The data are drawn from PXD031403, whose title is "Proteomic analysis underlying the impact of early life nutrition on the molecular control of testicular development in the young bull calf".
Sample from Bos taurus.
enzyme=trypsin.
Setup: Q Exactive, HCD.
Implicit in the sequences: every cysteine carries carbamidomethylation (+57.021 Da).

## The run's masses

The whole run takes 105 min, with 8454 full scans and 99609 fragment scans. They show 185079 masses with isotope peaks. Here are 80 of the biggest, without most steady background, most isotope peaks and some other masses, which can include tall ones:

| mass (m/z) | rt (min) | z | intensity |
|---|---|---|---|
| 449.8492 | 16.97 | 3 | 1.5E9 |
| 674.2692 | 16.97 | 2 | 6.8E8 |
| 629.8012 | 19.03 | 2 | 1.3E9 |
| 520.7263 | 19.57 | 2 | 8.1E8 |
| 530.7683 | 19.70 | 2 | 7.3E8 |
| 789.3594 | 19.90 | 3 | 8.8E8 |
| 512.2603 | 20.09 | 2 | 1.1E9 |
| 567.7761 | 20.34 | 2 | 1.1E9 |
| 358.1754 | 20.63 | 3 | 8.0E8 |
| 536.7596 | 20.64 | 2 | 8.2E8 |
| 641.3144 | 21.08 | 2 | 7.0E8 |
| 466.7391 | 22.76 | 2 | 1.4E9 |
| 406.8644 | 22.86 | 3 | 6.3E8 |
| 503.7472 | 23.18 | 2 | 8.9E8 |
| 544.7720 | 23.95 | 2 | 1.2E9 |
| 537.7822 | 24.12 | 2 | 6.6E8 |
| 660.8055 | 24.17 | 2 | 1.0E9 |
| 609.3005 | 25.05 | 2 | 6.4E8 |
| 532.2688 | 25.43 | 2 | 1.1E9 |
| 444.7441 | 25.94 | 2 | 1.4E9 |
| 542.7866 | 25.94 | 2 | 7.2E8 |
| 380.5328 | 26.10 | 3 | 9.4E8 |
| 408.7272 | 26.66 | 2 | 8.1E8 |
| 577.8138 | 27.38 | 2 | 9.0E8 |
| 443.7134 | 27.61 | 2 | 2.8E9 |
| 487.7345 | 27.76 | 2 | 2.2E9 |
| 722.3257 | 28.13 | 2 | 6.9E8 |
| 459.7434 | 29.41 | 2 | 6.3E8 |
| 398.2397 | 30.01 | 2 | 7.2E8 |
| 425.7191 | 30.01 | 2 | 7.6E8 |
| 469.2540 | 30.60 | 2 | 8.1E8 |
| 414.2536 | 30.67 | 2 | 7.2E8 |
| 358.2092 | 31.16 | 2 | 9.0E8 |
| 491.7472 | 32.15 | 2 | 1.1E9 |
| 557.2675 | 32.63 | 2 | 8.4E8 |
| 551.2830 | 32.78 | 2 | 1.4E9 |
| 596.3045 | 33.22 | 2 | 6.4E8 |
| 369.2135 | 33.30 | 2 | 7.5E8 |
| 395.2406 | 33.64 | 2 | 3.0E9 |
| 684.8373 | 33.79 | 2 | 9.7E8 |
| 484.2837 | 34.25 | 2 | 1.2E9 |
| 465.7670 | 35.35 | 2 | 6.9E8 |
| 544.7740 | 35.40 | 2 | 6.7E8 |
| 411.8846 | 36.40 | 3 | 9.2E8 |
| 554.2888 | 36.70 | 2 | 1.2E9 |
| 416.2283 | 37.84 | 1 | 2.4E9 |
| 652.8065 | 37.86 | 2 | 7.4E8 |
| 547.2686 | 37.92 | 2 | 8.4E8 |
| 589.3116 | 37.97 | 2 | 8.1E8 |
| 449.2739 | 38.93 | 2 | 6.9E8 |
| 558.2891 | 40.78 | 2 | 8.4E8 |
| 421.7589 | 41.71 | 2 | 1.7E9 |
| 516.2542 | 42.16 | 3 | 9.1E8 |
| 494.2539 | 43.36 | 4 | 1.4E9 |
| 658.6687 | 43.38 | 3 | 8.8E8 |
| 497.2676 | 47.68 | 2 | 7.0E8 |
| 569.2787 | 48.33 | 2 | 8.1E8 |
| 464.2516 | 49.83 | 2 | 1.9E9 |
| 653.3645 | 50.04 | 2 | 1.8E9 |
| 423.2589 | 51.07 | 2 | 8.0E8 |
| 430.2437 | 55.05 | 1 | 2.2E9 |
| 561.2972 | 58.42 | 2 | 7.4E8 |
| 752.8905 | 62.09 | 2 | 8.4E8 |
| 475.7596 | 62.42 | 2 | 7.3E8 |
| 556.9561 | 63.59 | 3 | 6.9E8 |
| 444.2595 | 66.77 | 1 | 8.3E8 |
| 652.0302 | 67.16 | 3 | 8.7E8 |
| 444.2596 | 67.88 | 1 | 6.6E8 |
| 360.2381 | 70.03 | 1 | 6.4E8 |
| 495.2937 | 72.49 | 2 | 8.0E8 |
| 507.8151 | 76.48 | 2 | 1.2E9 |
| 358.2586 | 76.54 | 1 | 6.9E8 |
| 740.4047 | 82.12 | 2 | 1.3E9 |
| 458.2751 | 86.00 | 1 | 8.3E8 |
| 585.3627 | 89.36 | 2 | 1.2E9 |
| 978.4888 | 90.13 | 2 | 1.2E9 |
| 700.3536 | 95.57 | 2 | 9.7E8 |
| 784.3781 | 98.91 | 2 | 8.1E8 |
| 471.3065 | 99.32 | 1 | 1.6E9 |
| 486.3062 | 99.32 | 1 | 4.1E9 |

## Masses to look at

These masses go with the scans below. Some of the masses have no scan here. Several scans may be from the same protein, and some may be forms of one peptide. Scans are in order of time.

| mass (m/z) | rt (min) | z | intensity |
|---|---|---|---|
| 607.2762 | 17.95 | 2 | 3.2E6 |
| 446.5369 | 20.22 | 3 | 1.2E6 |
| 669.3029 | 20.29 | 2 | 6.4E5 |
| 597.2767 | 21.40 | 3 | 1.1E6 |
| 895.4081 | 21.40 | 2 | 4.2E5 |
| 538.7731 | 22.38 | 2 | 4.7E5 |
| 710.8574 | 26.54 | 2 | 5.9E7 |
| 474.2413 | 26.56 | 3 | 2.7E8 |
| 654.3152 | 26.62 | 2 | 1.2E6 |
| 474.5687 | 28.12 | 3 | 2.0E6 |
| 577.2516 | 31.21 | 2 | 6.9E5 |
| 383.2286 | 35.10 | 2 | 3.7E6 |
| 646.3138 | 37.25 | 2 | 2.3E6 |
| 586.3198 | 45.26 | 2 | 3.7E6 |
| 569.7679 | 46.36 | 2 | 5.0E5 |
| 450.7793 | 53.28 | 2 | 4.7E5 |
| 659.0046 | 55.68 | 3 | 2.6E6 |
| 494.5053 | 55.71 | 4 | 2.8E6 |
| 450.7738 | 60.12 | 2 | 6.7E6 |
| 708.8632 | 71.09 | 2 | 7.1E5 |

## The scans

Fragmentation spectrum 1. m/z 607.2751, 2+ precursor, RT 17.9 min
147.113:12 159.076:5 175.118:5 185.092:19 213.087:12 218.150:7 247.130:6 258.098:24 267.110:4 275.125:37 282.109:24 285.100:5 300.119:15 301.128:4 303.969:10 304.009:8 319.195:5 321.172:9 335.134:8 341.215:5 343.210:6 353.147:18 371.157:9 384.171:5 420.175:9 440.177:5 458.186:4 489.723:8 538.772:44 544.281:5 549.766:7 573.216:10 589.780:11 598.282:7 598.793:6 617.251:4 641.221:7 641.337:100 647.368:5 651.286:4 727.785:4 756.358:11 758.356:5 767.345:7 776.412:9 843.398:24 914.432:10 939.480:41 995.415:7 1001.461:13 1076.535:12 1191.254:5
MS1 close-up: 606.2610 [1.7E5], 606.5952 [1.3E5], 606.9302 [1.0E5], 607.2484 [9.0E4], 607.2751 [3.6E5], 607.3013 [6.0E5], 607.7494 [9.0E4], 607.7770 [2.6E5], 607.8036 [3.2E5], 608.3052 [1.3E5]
Leading candidate: DPSASDPGGSPAR 99%
Protein: Vinexin (SORBS3, A0A3Q1M0U3)
Peak labels:
159.076  int SA
175.118  y(1)
185.092  a(2)
213.087  b(2)
282.109  b(3)-H2O
300.119  b(3)
321.172  y(7)²⁺
343.210  y(3)
353.147  b(4)-H2O
371.157  b(4)
440.177  b(5)-H2O
458.186  b(5)
544.281  y(6)
549.766  y(12)²⁺
573.216  b(6)
598.282  precursor-H2O²⁺
641.337  y(7)
756.358  y(8)
843.398  y(9)
914.432  y(10)
1001.461  y(11)

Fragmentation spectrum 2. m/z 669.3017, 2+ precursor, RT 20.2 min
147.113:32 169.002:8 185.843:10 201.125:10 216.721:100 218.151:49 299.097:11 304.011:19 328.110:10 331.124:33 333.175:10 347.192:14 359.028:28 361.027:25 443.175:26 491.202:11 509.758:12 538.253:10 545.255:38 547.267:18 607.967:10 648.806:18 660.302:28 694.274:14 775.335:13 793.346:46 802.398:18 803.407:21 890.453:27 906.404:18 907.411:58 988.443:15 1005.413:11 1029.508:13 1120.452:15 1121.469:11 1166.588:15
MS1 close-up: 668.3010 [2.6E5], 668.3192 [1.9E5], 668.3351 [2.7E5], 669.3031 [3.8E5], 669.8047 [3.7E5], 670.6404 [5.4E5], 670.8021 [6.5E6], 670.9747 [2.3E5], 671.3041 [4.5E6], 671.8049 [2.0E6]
Leading candidate: DEGPHSAVPDDAK 99%
Protein: Nucleosome assembly protein 1-like 5 (NAP1L5, Q1RMM5)
Peak labels:
147.113  y(1)
201.125  y(2)-NH3
218.151  y(2)
328.110  int PDD
333.175  y(3)
509.758  y(10)-H2O²⁺
538.253  y(11)-H2O²⁺
545.255  y(5)
547.267  y(11)²⁺
660.302  precursor-H2O²⁺
694.274  b(7)
775.335  b(8)-H2O
793.346  b(8)
802.398  y(8)
1005.413  b(10)
1120.452  b(11)

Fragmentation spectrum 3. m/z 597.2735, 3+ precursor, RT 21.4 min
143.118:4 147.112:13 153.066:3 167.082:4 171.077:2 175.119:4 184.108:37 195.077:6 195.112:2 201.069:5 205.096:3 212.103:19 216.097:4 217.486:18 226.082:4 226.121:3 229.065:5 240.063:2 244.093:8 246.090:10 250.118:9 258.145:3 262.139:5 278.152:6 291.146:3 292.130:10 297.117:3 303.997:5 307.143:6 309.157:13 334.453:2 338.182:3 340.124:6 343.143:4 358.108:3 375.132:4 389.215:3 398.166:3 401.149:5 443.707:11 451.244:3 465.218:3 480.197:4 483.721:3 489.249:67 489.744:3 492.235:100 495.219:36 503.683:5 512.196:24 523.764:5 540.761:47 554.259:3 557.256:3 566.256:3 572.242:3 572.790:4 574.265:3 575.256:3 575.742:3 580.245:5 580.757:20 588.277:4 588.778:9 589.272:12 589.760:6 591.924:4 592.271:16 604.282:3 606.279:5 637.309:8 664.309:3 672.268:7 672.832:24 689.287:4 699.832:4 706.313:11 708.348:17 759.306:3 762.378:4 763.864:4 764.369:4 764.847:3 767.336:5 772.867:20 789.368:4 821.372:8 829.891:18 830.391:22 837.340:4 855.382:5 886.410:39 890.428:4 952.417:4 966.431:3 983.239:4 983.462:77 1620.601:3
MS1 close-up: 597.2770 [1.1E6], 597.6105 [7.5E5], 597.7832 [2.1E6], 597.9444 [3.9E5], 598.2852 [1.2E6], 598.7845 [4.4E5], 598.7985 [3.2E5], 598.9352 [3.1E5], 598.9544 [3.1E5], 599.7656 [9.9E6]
Leading candidate: MNEAAEEDRQLNNQK 99%
Protein: Interacts with SUPT6H, CTD assembly factor 1 (IWS1, A0ABI0NVB2)
Peak labels:
147.112  y(1)
195.112  y(3)²⁺
229.065  b(2)-NH3
246.090  b(2)
258.145  y(2)-NH3
358.108  b(3)-NH3
375.132  b(3)
389.215  y(3)
572.790  y(9)²⁺
637.309  y(10)²⁺
664.309  y(11)-NH3²⁺
672.832  y(11)²⁺
699.832  y(12)-NH3²⁺
708.348  y(12)²⁺
763.864  y(13)-H2O²⁺
764.369  y(13)-NH3²⁺
772.867  y(13)²⁺
821.372  y(14)-NH3²⁺
829.891  y(14)²⁺
830.391  y(14)²⁺ iso1
Probably co-isolated: NPPPNADPNMK, charge 2, m/z 597.78; its peaks: b(2) 212.103, y(2) 278.152, b(3) 309.157, y(4) 489.249, b(7) 706.313, y(8) 886.410, y(9) 983.462

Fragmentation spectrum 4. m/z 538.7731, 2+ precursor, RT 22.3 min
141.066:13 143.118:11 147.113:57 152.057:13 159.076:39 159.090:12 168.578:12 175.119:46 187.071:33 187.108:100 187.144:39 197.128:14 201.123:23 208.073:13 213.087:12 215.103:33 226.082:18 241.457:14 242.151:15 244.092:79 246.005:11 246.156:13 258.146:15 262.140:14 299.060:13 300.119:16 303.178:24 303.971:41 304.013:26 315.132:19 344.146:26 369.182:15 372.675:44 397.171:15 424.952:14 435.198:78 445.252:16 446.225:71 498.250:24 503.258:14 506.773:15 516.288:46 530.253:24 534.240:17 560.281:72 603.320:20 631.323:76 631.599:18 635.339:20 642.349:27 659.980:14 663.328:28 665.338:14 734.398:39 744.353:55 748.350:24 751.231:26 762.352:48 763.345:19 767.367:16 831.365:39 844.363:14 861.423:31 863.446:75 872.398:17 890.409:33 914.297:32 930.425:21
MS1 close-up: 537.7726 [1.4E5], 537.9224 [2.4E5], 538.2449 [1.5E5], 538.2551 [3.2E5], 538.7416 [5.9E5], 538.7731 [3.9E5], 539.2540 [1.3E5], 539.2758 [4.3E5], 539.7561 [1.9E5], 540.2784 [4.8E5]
Leading candidate: RYDPVPSDK 90%
Protein: Shiftless antiviral inhibitor of ribosomal frameshifting protein homolog (SHFL, Q32L09)
Peak labels:
147.113  y(1)
215.103  y(4)-NH3²⁺
262.140  y(2)
300.119  int PSD
435.198  b(3)
446.225  y(4)
530.253  precursor-NH3²⁺
631.323  b(5)
642.349  y(6)
930.425  b(8)

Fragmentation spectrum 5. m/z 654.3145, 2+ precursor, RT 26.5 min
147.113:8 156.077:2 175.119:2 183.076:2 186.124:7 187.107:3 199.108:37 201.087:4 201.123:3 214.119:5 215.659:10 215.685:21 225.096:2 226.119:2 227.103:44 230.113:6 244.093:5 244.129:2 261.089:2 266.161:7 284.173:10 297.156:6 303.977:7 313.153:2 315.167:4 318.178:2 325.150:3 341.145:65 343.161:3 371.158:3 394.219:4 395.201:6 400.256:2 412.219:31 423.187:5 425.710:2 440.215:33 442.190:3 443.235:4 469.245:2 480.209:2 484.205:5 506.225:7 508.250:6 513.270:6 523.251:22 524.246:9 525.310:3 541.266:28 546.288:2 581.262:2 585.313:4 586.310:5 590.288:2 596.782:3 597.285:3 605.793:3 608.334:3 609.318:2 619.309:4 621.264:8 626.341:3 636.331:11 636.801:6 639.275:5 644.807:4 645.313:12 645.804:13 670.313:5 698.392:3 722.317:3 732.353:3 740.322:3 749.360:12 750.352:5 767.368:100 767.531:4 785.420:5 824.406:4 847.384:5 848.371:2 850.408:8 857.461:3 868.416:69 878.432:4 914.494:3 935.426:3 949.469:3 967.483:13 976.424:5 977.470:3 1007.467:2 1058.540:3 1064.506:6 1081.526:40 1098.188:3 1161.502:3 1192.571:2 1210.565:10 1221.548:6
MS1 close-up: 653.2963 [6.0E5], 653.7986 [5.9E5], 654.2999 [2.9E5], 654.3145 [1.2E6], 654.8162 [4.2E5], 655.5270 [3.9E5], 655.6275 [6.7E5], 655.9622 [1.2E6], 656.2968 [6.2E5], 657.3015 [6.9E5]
Leading candidate: PENVTPEEQHK 99%
Protein: Serpin A3-6 (SERPINA3-6, A2I7N2) (or a close relative)
Peak labels:
147.113  y(1)
186.124  int NV-CO
199.108  a(2)
201.123  int VT
214.119  int NV
227.103  b(2)
244.093  int EN
266.161  y(2)-H2O
284.173  y(2)
297.156  int NVT-H2O
313.153  a(3)
315.167  int NVT
325.150  int ENV-H2O
341.145  b(3)
343.161  int ENV
394.219  y(3)-H2O
395.201  y(3)-NH3
412.219  a(4)
423.187  b(4)-NH3
425.710  y(7)-H2O²⁺
440.215  b(4)
484.205  int PEEQ
513.270  a(5)
523.251  b(5)-H2O
524.246  y(4)-NH3
541.266  b(5)
581.262  b(10)²⁺
596.782  y(10)-H2O²⁺
597.285  y(10)-H2O²⁺ iso1
605.793  y(10)²⁺
621.264  int PEEQH
645.313  precursor-H2O²⁺
645.804  precursor-NH3²⁺
670.313  y(5)
850.408  y(7)-H2O
868.416  y(7)
949.469  y(8)-H2O
967.483  y(8)
1064.506  y(9)-NH3
1081.526  y(9)
1161.502  b(10)
1192.571  y(10)-H2O
1210.565  y(10)

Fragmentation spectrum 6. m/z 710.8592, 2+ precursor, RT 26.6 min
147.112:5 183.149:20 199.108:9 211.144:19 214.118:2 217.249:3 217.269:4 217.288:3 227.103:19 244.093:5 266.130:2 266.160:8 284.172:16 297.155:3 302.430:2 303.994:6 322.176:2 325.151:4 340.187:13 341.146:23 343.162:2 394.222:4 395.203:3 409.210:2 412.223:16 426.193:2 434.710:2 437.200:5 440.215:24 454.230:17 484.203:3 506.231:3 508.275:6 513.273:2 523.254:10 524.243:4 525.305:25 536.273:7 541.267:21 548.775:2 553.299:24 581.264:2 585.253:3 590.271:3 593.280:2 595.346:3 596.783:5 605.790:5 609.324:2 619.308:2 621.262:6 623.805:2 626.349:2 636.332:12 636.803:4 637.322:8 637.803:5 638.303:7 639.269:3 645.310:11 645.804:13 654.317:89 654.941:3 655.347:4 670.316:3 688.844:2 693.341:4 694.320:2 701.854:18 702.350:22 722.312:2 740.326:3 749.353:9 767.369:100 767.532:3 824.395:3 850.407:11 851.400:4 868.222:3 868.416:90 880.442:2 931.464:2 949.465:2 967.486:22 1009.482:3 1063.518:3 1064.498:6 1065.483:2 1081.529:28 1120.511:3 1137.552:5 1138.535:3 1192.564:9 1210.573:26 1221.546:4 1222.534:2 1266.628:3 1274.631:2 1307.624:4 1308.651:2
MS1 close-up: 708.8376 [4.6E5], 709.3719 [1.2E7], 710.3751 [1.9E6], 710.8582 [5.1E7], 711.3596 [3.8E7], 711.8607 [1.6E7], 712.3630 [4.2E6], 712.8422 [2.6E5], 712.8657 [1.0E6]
Compared with scan 5, this peptide measures about 113.09 Da heavier. Shared peaks include that scan's y(1), y(2), y(5), y(7), y(8), y(9), y(10) and y(10)²⁺. Moved by the same mass, divided by the ion's charge: scan 5's b(2) to 340.187 (b(3) here), b(3) to 454.230 (b(4) here), b(4) to 553.299 (b(5) here), b(10)²⁺ to 637.803 (b(11)²⁺ here).
Leading candidate: LPENVTPEEQHK 99%
Protein: Serpin A3-6 (SERPINA3-6, A2I7N2) (or a close relative)
Peak labels:
147.112  y(1)
183.149  a(2)
199.108  int TP
211.144  b(2)
214.118  int NV
227.103  int PE
244.093  int EN
266.160  y(2)-H2O
284.172  y(2)
322.176  b(3)-H2O
325.151  int ENV-H2O
340.187  b(3)
341.146  int PEN
343.162  int ENV
394.222  y(3)-H2O
395.203  y(3)-NH3
434.710  y(7)²⁺
437.200  b(4)-NH3
440.215  int PENV
454.230  b(4)
484.203  int PEEQ
524.243  y(4)-NH3
525.305  a(5)
536.273  b(5)-NH3
553.299  b(5)
596.783  y(10)-H2O²⁺
605.790  y(10)²⁺
621.262  int PEEQH
636.332  b(6)-H2O
637.322  b(6)-NH3
637.803  b(11)²⁺
638.303  b(11)²⁺ iso1
645.310  y(11)-H2O²⁺
645.804  y(11)-NH3²⁺
654.317  y(11)²⁺
670.316  y(5)
701.854  precursor-H2O²⁺
702.350  precursor-NH3²⁺
749.353  y(6)-H2O
767.369  y(6)
850.407  y(7)-H2O
868.416  y(7)
880.442  b(8)
967.486  y(8)
1009.482  b(9)
1063.518  y(9)-H2O
1064.498  y(9)-NH3
1081.529  y(9)
1120.511  b(10)-NH3
1137.552  b(10)
1192.564  y(10)-H2O
1210.573  y(10)
1307.624  y(11)

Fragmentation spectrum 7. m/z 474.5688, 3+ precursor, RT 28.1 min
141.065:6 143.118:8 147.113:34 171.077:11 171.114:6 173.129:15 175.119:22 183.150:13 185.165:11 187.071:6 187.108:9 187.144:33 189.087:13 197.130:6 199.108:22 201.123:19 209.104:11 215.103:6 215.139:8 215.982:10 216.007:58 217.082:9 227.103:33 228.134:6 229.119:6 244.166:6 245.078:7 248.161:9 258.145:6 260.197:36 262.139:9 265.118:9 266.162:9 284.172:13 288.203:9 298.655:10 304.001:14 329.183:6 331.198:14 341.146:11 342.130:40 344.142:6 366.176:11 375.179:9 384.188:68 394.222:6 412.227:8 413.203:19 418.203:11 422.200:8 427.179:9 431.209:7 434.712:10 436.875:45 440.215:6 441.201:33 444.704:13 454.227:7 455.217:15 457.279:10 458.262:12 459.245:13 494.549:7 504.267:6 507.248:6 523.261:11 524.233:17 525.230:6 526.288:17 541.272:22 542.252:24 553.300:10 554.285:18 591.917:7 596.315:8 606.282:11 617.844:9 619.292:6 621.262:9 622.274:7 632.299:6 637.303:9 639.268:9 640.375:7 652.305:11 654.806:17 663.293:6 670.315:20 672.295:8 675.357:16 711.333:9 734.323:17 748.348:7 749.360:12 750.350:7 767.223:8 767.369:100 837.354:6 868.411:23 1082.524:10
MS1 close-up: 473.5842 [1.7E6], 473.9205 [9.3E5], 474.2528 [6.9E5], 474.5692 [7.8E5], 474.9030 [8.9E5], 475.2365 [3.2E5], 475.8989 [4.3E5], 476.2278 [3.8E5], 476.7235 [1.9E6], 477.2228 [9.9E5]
Relative to scan 6, this peptide measures about 0.98 Da heavier. Recurring here: that scan's y(1), y(2), y(5), y(6), y(7) and y(7)²⁺. Shifted by that mass, divided by the ion's charge: scan 6's b(4) to 455.217, b(5) to 554.285, y(9) to 1082.524, y(10)²⁺ to 606.282, y(11)²⁺ to 654.806.
Leading candidate: LPEN[+0.9840]VTPEEQHK 98%
Protein: Serpin A3-6 (SERPINA3-6, A2I7N2) (or a close relative)
Peak labels:
147.113  y(1)
183.150  a(2)
262.139  y(4)-H2O²⁺
266.162  y(2)-H2O
284.172  y(2)
342.130  int PEN[+0.9840]
375.179  y(6)-H2O²⁺
384.188  y(6)²⁺
394.222  y(3)-H2O
412.227  y(3)
413.203  int N[+0.9840]VTP
434.712  y(7)²⁺
436.875  y(11)³⁺
441.201  int PEN[+0.9840]V
455.217  b(4)
523.261  y(4)-H2O
526.288  a(5)
541.272  y(4)
554.285  b(5)
606.282  y(10)²⁺
621.262  int PEEQH
652.305  y(5)-H2O
654.806  y(11)²⁺
670.315  y(5)
749.360  y(6)-H2O
750.350  y(6)-NH3
767.369  y(6)
868.411  y(7)
1082.524  y(9)

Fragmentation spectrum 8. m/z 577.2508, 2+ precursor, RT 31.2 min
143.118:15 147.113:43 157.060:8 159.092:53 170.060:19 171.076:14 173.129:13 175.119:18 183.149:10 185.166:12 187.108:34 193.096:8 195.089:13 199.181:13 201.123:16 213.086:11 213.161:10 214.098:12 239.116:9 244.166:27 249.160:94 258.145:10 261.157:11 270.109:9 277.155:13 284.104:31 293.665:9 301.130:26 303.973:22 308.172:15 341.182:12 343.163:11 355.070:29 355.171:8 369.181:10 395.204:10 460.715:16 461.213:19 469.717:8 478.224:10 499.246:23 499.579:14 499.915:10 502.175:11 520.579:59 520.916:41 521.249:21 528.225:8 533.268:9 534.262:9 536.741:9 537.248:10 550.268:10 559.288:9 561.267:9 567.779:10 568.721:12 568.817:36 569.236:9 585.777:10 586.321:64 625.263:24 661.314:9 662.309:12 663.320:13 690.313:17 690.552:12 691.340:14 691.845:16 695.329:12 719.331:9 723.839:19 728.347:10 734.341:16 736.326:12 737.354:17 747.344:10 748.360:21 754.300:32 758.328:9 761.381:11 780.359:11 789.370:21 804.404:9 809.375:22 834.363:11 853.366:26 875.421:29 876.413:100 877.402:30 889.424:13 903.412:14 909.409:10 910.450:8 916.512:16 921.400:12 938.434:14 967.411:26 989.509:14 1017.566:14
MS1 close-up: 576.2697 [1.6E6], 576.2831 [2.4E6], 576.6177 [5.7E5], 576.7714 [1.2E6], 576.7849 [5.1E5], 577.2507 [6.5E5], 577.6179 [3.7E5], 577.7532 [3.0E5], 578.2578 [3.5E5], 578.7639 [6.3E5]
Leading candidate: WNVEM[+15.9949]ESSR 90%
Protein: Interacts with SUPT6H, CTD assembly factor 1 (IWS1, A0ABI0NVB2)
Peak labels:
159.092  Imm-W
175.119  y(1)
284.104  b(2)-NH3
301.130  b(2)
478.224  y(4)
625.263  y(5)
754.300  y(6)
789.370  y(7)-CH4SO
853.366  y(7)
903.412  y(8)-CH4SO
967.411  y(8)

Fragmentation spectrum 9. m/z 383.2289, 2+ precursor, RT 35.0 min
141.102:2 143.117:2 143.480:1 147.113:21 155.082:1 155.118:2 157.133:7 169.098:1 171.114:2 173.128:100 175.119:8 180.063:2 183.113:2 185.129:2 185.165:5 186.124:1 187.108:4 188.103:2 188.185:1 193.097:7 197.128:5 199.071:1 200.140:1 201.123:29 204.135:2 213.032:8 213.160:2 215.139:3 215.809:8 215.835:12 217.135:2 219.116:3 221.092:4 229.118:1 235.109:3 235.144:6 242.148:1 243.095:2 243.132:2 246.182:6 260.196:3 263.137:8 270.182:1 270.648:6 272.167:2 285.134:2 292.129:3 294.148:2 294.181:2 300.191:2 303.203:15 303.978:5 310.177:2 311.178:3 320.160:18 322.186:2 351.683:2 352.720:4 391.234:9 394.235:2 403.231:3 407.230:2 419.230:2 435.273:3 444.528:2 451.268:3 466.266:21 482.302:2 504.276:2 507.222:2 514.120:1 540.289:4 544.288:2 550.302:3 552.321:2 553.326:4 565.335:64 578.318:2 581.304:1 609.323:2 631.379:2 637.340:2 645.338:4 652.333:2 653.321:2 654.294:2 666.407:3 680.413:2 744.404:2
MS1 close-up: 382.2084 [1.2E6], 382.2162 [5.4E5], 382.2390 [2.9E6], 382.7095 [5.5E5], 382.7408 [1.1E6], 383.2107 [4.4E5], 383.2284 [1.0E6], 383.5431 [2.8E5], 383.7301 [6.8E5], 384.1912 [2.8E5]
Leading candidate: SIVYGVK 95%
Protein: Shiftless antiviral inhibitor of ribosomal frameshifting protein homolog (SHFL, Q32L09)
Peak labels:
147.113  y(1)
173.128  a(2)
183.113  b(2)-H2O
185.165  int IV-CO
193.097  int YG-CO
201.123  b(2)
213.160  int IV
221.092  int YG
235.144  int VY-CO
246.182  y(2)
263.137  int VY
300.191  b(3)
303.203  y(3)
320.160  int VYG
419.230  int VYGV
466.266  y(4)
565.335  y(5)

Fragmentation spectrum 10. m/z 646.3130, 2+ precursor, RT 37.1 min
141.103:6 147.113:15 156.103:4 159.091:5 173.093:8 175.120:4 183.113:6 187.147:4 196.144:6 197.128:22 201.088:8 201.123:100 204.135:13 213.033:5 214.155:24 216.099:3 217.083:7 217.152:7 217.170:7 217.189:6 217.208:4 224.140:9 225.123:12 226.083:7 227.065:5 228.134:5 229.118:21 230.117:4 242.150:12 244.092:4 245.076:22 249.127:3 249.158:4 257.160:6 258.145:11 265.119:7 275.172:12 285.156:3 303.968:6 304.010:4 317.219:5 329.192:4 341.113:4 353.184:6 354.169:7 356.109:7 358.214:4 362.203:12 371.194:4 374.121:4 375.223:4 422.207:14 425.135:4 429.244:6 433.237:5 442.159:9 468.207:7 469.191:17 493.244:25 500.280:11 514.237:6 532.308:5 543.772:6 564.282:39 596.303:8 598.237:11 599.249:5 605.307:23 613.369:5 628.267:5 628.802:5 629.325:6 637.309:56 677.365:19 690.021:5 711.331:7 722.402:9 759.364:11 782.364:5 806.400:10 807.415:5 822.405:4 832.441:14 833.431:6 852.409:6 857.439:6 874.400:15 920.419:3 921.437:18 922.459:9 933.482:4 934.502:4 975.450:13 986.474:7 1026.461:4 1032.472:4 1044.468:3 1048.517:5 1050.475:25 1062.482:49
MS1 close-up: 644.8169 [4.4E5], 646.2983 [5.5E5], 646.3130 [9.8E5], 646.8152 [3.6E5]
Leading candidate: QLEDELAAM[+15.9949]QK 99%
Protein: Tropomyosin alpha-3 chain (TPM3, Q5KR47)
Peak labels:
147.113  y(1)
214.155  a(2)
224.140  b(2)-H2O
225.123  b(2)-NH3
242.150  b(2)
257.160  y(2)-H2O
258.145  y(2)-NH3
275.172  y(2)
353.184  b(3)-H2O
354.169  b(3)-NH3
356.109  int EDE-H2O
371.194  b(3)
374.121  int EDE
422.207  y(3)
429.244  y(4)-CH4SO
468.207  b(4)-H2O
469.191  b(4)-NH3
493.244  y(4)
500.280  y(5)-CH4SO
564.282  y(5)
598.237  b(5)-NH3
613.369  y(6)-CH4SO
637.309  precursor-H2O²⁺
677.365  y(6)
782.364  b(7)-NH3
806.400  y(7)
852.409  b(8)-H2O
857.439  y(8)-CH4SO
921.437  y(8)
986.474  y(9)-CH4SO
1032.472  y(9)-H2O
1050.475  y(9)

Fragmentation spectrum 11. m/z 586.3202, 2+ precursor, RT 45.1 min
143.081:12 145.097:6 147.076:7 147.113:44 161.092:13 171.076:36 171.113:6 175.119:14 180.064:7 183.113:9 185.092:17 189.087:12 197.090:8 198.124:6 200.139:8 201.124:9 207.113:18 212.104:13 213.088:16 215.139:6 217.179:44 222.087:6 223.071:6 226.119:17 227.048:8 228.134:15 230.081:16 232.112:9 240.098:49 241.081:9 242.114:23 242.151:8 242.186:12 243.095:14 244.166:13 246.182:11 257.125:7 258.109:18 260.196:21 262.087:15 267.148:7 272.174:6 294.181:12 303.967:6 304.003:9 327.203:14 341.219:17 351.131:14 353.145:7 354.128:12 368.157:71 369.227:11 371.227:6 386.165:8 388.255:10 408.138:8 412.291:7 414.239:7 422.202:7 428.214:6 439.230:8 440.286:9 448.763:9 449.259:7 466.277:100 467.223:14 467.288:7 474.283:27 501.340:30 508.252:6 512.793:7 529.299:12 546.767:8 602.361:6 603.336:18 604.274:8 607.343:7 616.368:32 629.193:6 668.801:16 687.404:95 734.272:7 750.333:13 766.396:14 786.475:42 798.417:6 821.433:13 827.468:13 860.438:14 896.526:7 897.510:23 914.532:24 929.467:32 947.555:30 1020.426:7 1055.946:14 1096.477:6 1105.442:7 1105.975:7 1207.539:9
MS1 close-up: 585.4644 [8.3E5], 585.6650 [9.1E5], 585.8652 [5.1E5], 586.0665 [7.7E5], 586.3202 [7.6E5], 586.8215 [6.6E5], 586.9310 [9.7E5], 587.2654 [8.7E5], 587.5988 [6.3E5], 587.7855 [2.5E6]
Leading candidate: EQQVADLQLK 99%
Protein: Early endosome antigen 1 (EEA1, A0AAA9T7M1)
Peak labels:
147.113  y(1)
240.098  b(2)-H2O
241.081  b(2)-NH3
242.186  y(2)-H2O
258.109  b(2)
260.196  y(2)
368.157  b(3)-H2O
371.227  y(3)-NH3
386.165  b(3)
388.255  y(3)
428.214  int ADLQ
448.763  y(8)-H2O²⁺
449.259  y(8)-NH3²⁺
467.223  b(4)-H2O
501.340  y(4)
512.793  y(9)-H2O²⁺
616.368  y(5)
687.404  y(6)
786.475  y(7)
896.526  y(8)-H2O
897.510  y(8)-NH3
914.532  y(8)
Probably co-isolated: STAYEDYYYHPPPR, charge 3, m/z 586.93; its peaks: y(1) 175.119, b(2) 189.087, y(2) 272.174, y(3) 369.227, y(4) 466.277, y(5) 603.336, y(6) 766.396, y(7) 929.467

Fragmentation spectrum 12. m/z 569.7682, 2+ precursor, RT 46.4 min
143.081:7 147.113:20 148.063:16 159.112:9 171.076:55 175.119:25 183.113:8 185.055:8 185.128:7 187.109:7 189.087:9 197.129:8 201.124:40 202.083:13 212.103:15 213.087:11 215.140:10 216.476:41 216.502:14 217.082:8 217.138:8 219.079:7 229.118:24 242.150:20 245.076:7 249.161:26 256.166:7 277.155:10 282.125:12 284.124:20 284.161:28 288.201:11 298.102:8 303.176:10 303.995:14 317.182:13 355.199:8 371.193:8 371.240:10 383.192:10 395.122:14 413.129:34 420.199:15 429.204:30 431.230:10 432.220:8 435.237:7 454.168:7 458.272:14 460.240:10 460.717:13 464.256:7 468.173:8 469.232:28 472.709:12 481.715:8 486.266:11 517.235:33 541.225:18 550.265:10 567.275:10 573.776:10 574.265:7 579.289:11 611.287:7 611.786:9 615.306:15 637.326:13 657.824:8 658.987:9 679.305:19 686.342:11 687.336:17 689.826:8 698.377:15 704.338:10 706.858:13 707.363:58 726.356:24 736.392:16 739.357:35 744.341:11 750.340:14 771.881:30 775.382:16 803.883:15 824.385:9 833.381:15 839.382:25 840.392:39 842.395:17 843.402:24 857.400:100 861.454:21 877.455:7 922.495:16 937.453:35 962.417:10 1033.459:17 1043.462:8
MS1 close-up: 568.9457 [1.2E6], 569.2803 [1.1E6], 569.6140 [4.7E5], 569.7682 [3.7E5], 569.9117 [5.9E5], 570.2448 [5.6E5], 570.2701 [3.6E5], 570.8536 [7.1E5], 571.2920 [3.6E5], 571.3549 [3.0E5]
Leading candidate: SNPNFFEQR 90%
Protein: ALF transcription elongation factor 4 (AFF4, E1BCF6)
Peak labels:
175.119  y(1)
185.055  b(2)-NH3
202.083  b(2)
303.176  y(2)
432.220  y(3)
460.717  y(7)-NH3²⁺
469.232  y(7)²⁺
579.289  y(4)
726.356  y(5)
840.392  y(6)
937.453  y(7)
Probably co-isolated: EGEDMIAEEHFGSEK, charge 3, m/z 569.91; its peaks: y(1) 147.113, y(5) 567.275, y(6) 704.338, y(7) 833.381, y(8) 962.417, y(9) 1033.459

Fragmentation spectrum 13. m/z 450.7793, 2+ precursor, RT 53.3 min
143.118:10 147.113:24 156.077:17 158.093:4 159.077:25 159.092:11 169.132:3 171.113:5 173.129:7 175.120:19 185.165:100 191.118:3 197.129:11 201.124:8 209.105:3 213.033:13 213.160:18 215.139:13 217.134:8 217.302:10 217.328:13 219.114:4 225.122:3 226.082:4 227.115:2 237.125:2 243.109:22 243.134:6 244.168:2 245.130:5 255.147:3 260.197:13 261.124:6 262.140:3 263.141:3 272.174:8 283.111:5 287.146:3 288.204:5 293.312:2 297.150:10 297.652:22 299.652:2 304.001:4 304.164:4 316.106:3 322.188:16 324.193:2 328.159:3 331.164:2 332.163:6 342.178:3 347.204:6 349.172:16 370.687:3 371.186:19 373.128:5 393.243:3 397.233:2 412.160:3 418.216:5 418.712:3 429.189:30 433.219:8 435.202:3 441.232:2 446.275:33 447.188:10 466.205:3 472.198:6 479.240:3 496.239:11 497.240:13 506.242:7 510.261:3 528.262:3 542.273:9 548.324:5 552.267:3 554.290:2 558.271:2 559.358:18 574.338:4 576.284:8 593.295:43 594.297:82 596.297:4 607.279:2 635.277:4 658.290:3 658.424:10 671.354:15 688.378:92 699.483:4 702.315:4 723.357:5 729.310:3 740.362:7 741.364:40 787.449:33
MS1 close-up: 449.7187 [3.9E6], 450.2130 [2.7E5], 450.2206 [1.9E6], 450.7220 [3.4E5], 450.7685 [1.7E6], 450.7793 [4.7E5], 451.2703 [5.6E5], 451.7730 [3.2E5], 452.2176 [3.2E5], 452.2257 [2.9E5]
Leading candidate: ELVLVTAR 65%; ELVLTAVR 5%
Protein: Insulin-like growth factor-binding protein 3 receptor (TMEM219, Q1JQE1), if the peptide is right
Peak labels under the best match:
158.093  y(1)-NH3
175.120  y(1)
215.139  a(2)
225.122  b(2)-H2O
243.134  b(2)
324.193  b(3)-H2O
347.204  y(3)
446.275  y(4)
559.358  y(5)
658.424  y(6)
Probably co-isolated: SAFPFSDK, charge 2, m/z 449.72; its peaks: y(1) 147.113, b(2) 159.077, y(2) 262.140, y(3) 349.172, y(4) 496.239, y(5) 593.295, y(6) 740.362

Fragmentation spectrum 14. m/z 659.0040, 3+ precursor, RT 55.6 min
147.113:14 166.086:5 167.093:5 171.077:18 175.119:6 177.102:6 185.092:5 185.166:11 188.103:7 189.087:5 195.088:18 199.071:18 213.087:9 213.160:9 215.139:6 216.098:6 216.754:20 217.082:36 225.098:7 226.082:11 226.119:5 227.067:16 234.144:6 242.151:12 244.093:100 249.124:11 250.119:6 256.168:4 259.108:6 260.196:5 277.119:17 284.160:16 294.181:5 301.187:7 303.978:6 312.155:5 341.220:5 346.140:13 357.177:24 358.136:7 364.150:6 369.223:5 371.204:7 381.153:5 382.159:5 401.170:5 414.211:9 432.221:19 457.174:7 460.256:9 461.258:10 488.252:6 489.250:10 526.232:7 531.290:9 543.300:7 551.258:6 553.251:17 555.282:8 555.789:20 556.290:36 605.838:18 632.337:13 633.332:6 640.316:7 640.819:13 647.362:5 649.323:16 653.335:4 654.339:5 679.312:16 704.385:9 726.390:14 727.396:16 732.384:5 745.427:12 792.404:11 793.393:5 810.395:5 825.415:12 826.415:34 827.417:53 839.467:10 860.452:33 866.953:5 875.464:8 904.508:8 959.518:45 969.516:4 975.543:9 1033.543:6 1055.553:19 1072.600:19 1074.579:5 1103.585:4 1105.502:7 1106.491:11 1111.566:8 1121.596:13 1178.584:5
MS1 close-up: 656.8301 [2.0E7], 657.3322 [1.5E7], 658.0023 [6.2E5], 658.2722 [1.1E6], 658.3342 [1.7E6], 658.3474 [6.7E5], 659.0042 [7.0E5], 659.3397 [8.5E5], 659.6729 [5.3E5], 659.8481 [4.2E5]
Leading candidate: DQHGLQLQSEINQLHSK 99%
Protein: Early endosome antigen 1 (EEA1, A0AAA9T7M1)
Peak labels:
147.113  y(1)
177.102  y(3)-H2O²⁺
216.098  a(2)
226.082  b(2)-H2O
227.067  b(2)-NH3
234.144  y(2)
244.093  b(2)
371.204  y(3)
381.153  b(3)
551.258  b(5)
653.335  precursor-NH3³⁺
679.312  b(6)
726.390  y(6)
792.404  b(7)
839.467  y(7)
1055.553  y(9)
Probably co-isolated: DQIVDLTVGNNK, charge 2, m/z 658.35; its peaks: b(3) 357.177, y(4) 432.221, y(5) 531.290, y(6) 632.337, y(8) 860.452, y(9) 959.518, y(10) 1072.600

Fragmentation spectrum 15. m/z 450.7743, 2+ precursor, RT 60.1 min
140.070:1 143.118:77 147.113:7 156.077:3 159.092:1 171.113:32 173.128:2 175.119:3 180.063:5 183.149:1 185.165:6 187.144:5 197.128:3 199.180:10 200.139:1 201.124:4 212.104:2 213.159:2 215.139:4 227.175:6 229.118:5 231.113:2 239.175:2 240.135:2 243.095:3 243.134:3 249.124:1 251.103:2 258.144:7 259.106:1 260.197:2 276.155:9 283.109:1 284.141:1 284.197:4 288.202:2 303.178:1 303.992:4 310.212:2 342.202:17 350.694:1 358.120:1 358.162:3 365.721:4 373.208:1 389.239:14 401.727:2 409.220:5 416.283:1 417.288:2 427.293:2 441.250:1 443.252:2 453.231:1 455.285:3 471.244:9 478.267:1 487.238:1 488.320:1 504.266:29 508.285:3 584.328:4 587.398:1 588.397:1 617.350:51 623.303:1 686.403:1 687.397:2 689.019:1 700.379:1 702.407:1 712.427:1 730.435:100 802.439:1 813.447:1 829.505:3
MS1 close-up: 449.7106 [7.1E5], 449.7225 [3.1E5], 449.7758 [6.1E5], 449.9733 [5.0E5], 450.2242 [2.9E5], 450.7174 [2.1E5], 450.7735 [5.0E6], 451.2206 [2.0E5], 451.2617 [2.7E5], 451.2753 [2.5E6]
Leading candidate: AVILDLEK 99%
Protein: Early endosome antigen 1 (EEA1, A0AAA9T7M1)
Peak labels:
143.118  a(2)
147.113  y(1)
171.113  b(2)
185.165  int VI-CO
199.180  int IL-CO
201.124  int LD-CO
213.159  int VI
215.139  int LE-CO
227.175  int IL
229.118  int LD
243.134  int LE
258.144  y(2)-H2O
276.155  y(2)
284.197  b(3)
342.202  int ILD
358.162  int DLE
365.721  y(6)²⁺
389.239  y(3)
455.285  int ILDL
471.244  int LDLE
487.238  y(4)-NH3
504.266  y(4)
617.350  y(5)
712.427  y(6)-H2O
730.435  y(6)
829.505  y(7)

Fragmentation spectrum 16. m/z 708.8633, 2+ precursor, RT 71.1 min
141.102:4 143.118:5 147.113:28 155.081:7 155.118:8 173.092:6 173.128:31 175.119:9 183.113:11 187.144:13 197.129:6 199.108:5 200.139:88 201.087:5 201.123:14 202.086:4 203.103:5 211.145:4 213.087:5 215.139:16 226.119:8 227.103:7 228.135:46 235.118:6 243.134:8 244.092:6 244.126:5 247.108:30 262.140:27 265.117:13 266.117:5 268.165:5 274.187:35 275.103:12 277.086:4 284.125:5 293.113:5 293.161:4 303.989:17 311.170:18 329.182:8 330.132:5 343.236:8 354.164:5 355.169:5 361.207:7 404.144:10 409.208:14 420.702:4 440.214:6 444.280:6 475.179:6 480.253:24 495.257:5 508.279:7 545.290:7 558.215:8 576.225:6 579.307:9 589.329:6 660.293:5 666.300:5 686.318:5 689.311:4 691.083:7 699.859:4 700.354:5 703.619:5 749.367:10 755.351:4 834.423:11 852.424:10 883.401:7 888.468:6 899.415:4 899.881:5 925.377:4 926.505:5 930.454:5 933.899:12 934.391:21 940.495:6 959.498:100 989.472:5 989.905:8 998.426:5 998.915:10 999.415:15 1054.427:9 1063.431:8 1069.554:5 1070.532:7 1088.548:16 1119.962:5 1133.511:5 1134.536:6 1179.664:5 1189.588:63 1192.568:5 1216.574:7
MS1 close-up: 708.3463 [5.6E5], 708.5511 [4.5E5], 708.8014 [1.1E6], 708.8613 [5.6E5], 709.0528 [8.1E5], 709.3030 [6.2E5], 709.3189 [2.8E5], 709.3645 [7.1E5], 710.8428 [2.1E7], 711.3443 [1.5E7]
Leading candidate: NITEPLCSLDVR 99%
Protein: a variant or close relative of Lethal(2) giant larvae protein homolog 1 (LLGL1, Q8MKF0)
Peak labels:
175.119  y(1)
200.139  a(2)
228.135  b(2)
274.187  y(2)
311.170  b(3)-H2O
329.182  b(3)
440.214  b(4)-H2O
480.253  y(8)²⁺
589.329  y(5)
686.318  int PLCSLD
699.859  precursor-H2O²⁺
700.354  precursor-NH3²⁺
749.367  y(6)
959.498  y(8)
1070.532  y(9)-H2O
1088.548  y(9)
1189.588  y(10)

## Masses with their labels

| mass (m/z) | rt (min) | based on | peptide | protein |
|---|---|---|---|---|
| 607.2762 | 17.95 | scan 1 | DPSASDPGGSPAR | SORBS3 |
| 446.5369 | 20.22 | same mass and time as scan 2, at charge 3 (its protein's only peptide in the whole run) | DEGPHSAVPDDAK | NAP1L5 (rests on one peptide) |
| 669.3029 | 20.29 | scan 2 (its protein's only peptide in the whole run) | DEGPHSAVPDDAK | NAP1L5 (rests on one peptide) |
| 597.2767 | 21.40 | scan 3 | MNEAAEEDRQLNNQK | IWS1 |
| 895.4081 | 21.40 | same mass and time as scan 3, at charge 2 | MNEAAEEDRQLNNQK | IWS1 |
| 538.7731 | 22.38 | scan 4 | RYDPVPSDK | SHFL |
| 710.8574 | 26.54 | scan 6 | LPENVTPEEQHK | SERPINA3-6 (or a close relative) |
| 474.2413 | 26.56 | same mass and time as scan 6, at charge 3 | LPENVTPEEQHK | SERPINA3-6 (or a close relative) |
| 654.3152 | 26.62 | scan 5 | PENVTPEEQHK | SERPINA3-6 (or a close relative) |
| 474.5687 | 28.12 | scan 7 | LPEN[+0.9840]VTPEEQHK | SERPINA3-6 (or a close relative) |
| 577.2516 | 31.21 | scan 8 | WNVEM[+15.9949]ESSR | IWS1 |
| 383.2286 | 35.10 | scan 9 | SIVYGVK | SHFL |
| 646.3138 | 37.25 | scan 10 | QLEDELAAM[+15.9949]QK | TPM3 |
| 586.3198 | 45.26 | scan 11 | EQQVADLQLK | EEA1 |
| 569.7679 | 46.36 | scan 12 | SNPNFFEQR | AFF4 |
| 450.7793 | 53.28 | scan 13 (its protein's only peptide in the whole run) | ELVLVTAR (uncertain) | TMEM219, if the peptide is right (rests on one peptide) |
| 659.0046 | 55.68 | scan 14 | DQHGLQLQSEINQLHSK | EEA1 |
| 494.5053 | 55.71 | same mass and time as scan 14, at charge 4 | DQHGLQLQSEINQLHSK | EEA1 |
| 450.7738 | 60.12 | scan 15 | AVILDLEK | EEA1 |
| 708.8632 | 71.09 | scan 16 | NITEPLCSLDVR | a variant or close relative of LLGL1 |

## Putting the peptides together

- Scans 3 and 8: 2 peptides of Interacts with SUPT6H, CTD assembly factor 1 (IWS1, A0ABI0NVB2). These scans cover residues 619-633 and 820-828 of its 871 residues.
- Scans 4 and 9: 2 peptides of Shiftless antiviral inhibitor of ribosomal frameshifting protein homolog (SHFL, Q32L09). These scans cover residues 45-51 and 138-146 of its 290 residues.
- Scans 5, 6 and 7: 2 peptides of Serpin A3-6 (SERPINA3-6, A2I7N2). These scans cover residues 26-37 of its 414 residues. Each could also come from a close relative.
- Scans 11, 14 and 15: 3 peptides of Early endosome antigen 1 (EEA1, A0AAA9T7M1). These scans cover residues 461-477, 507-516 and 940-947 of its 1466 residues.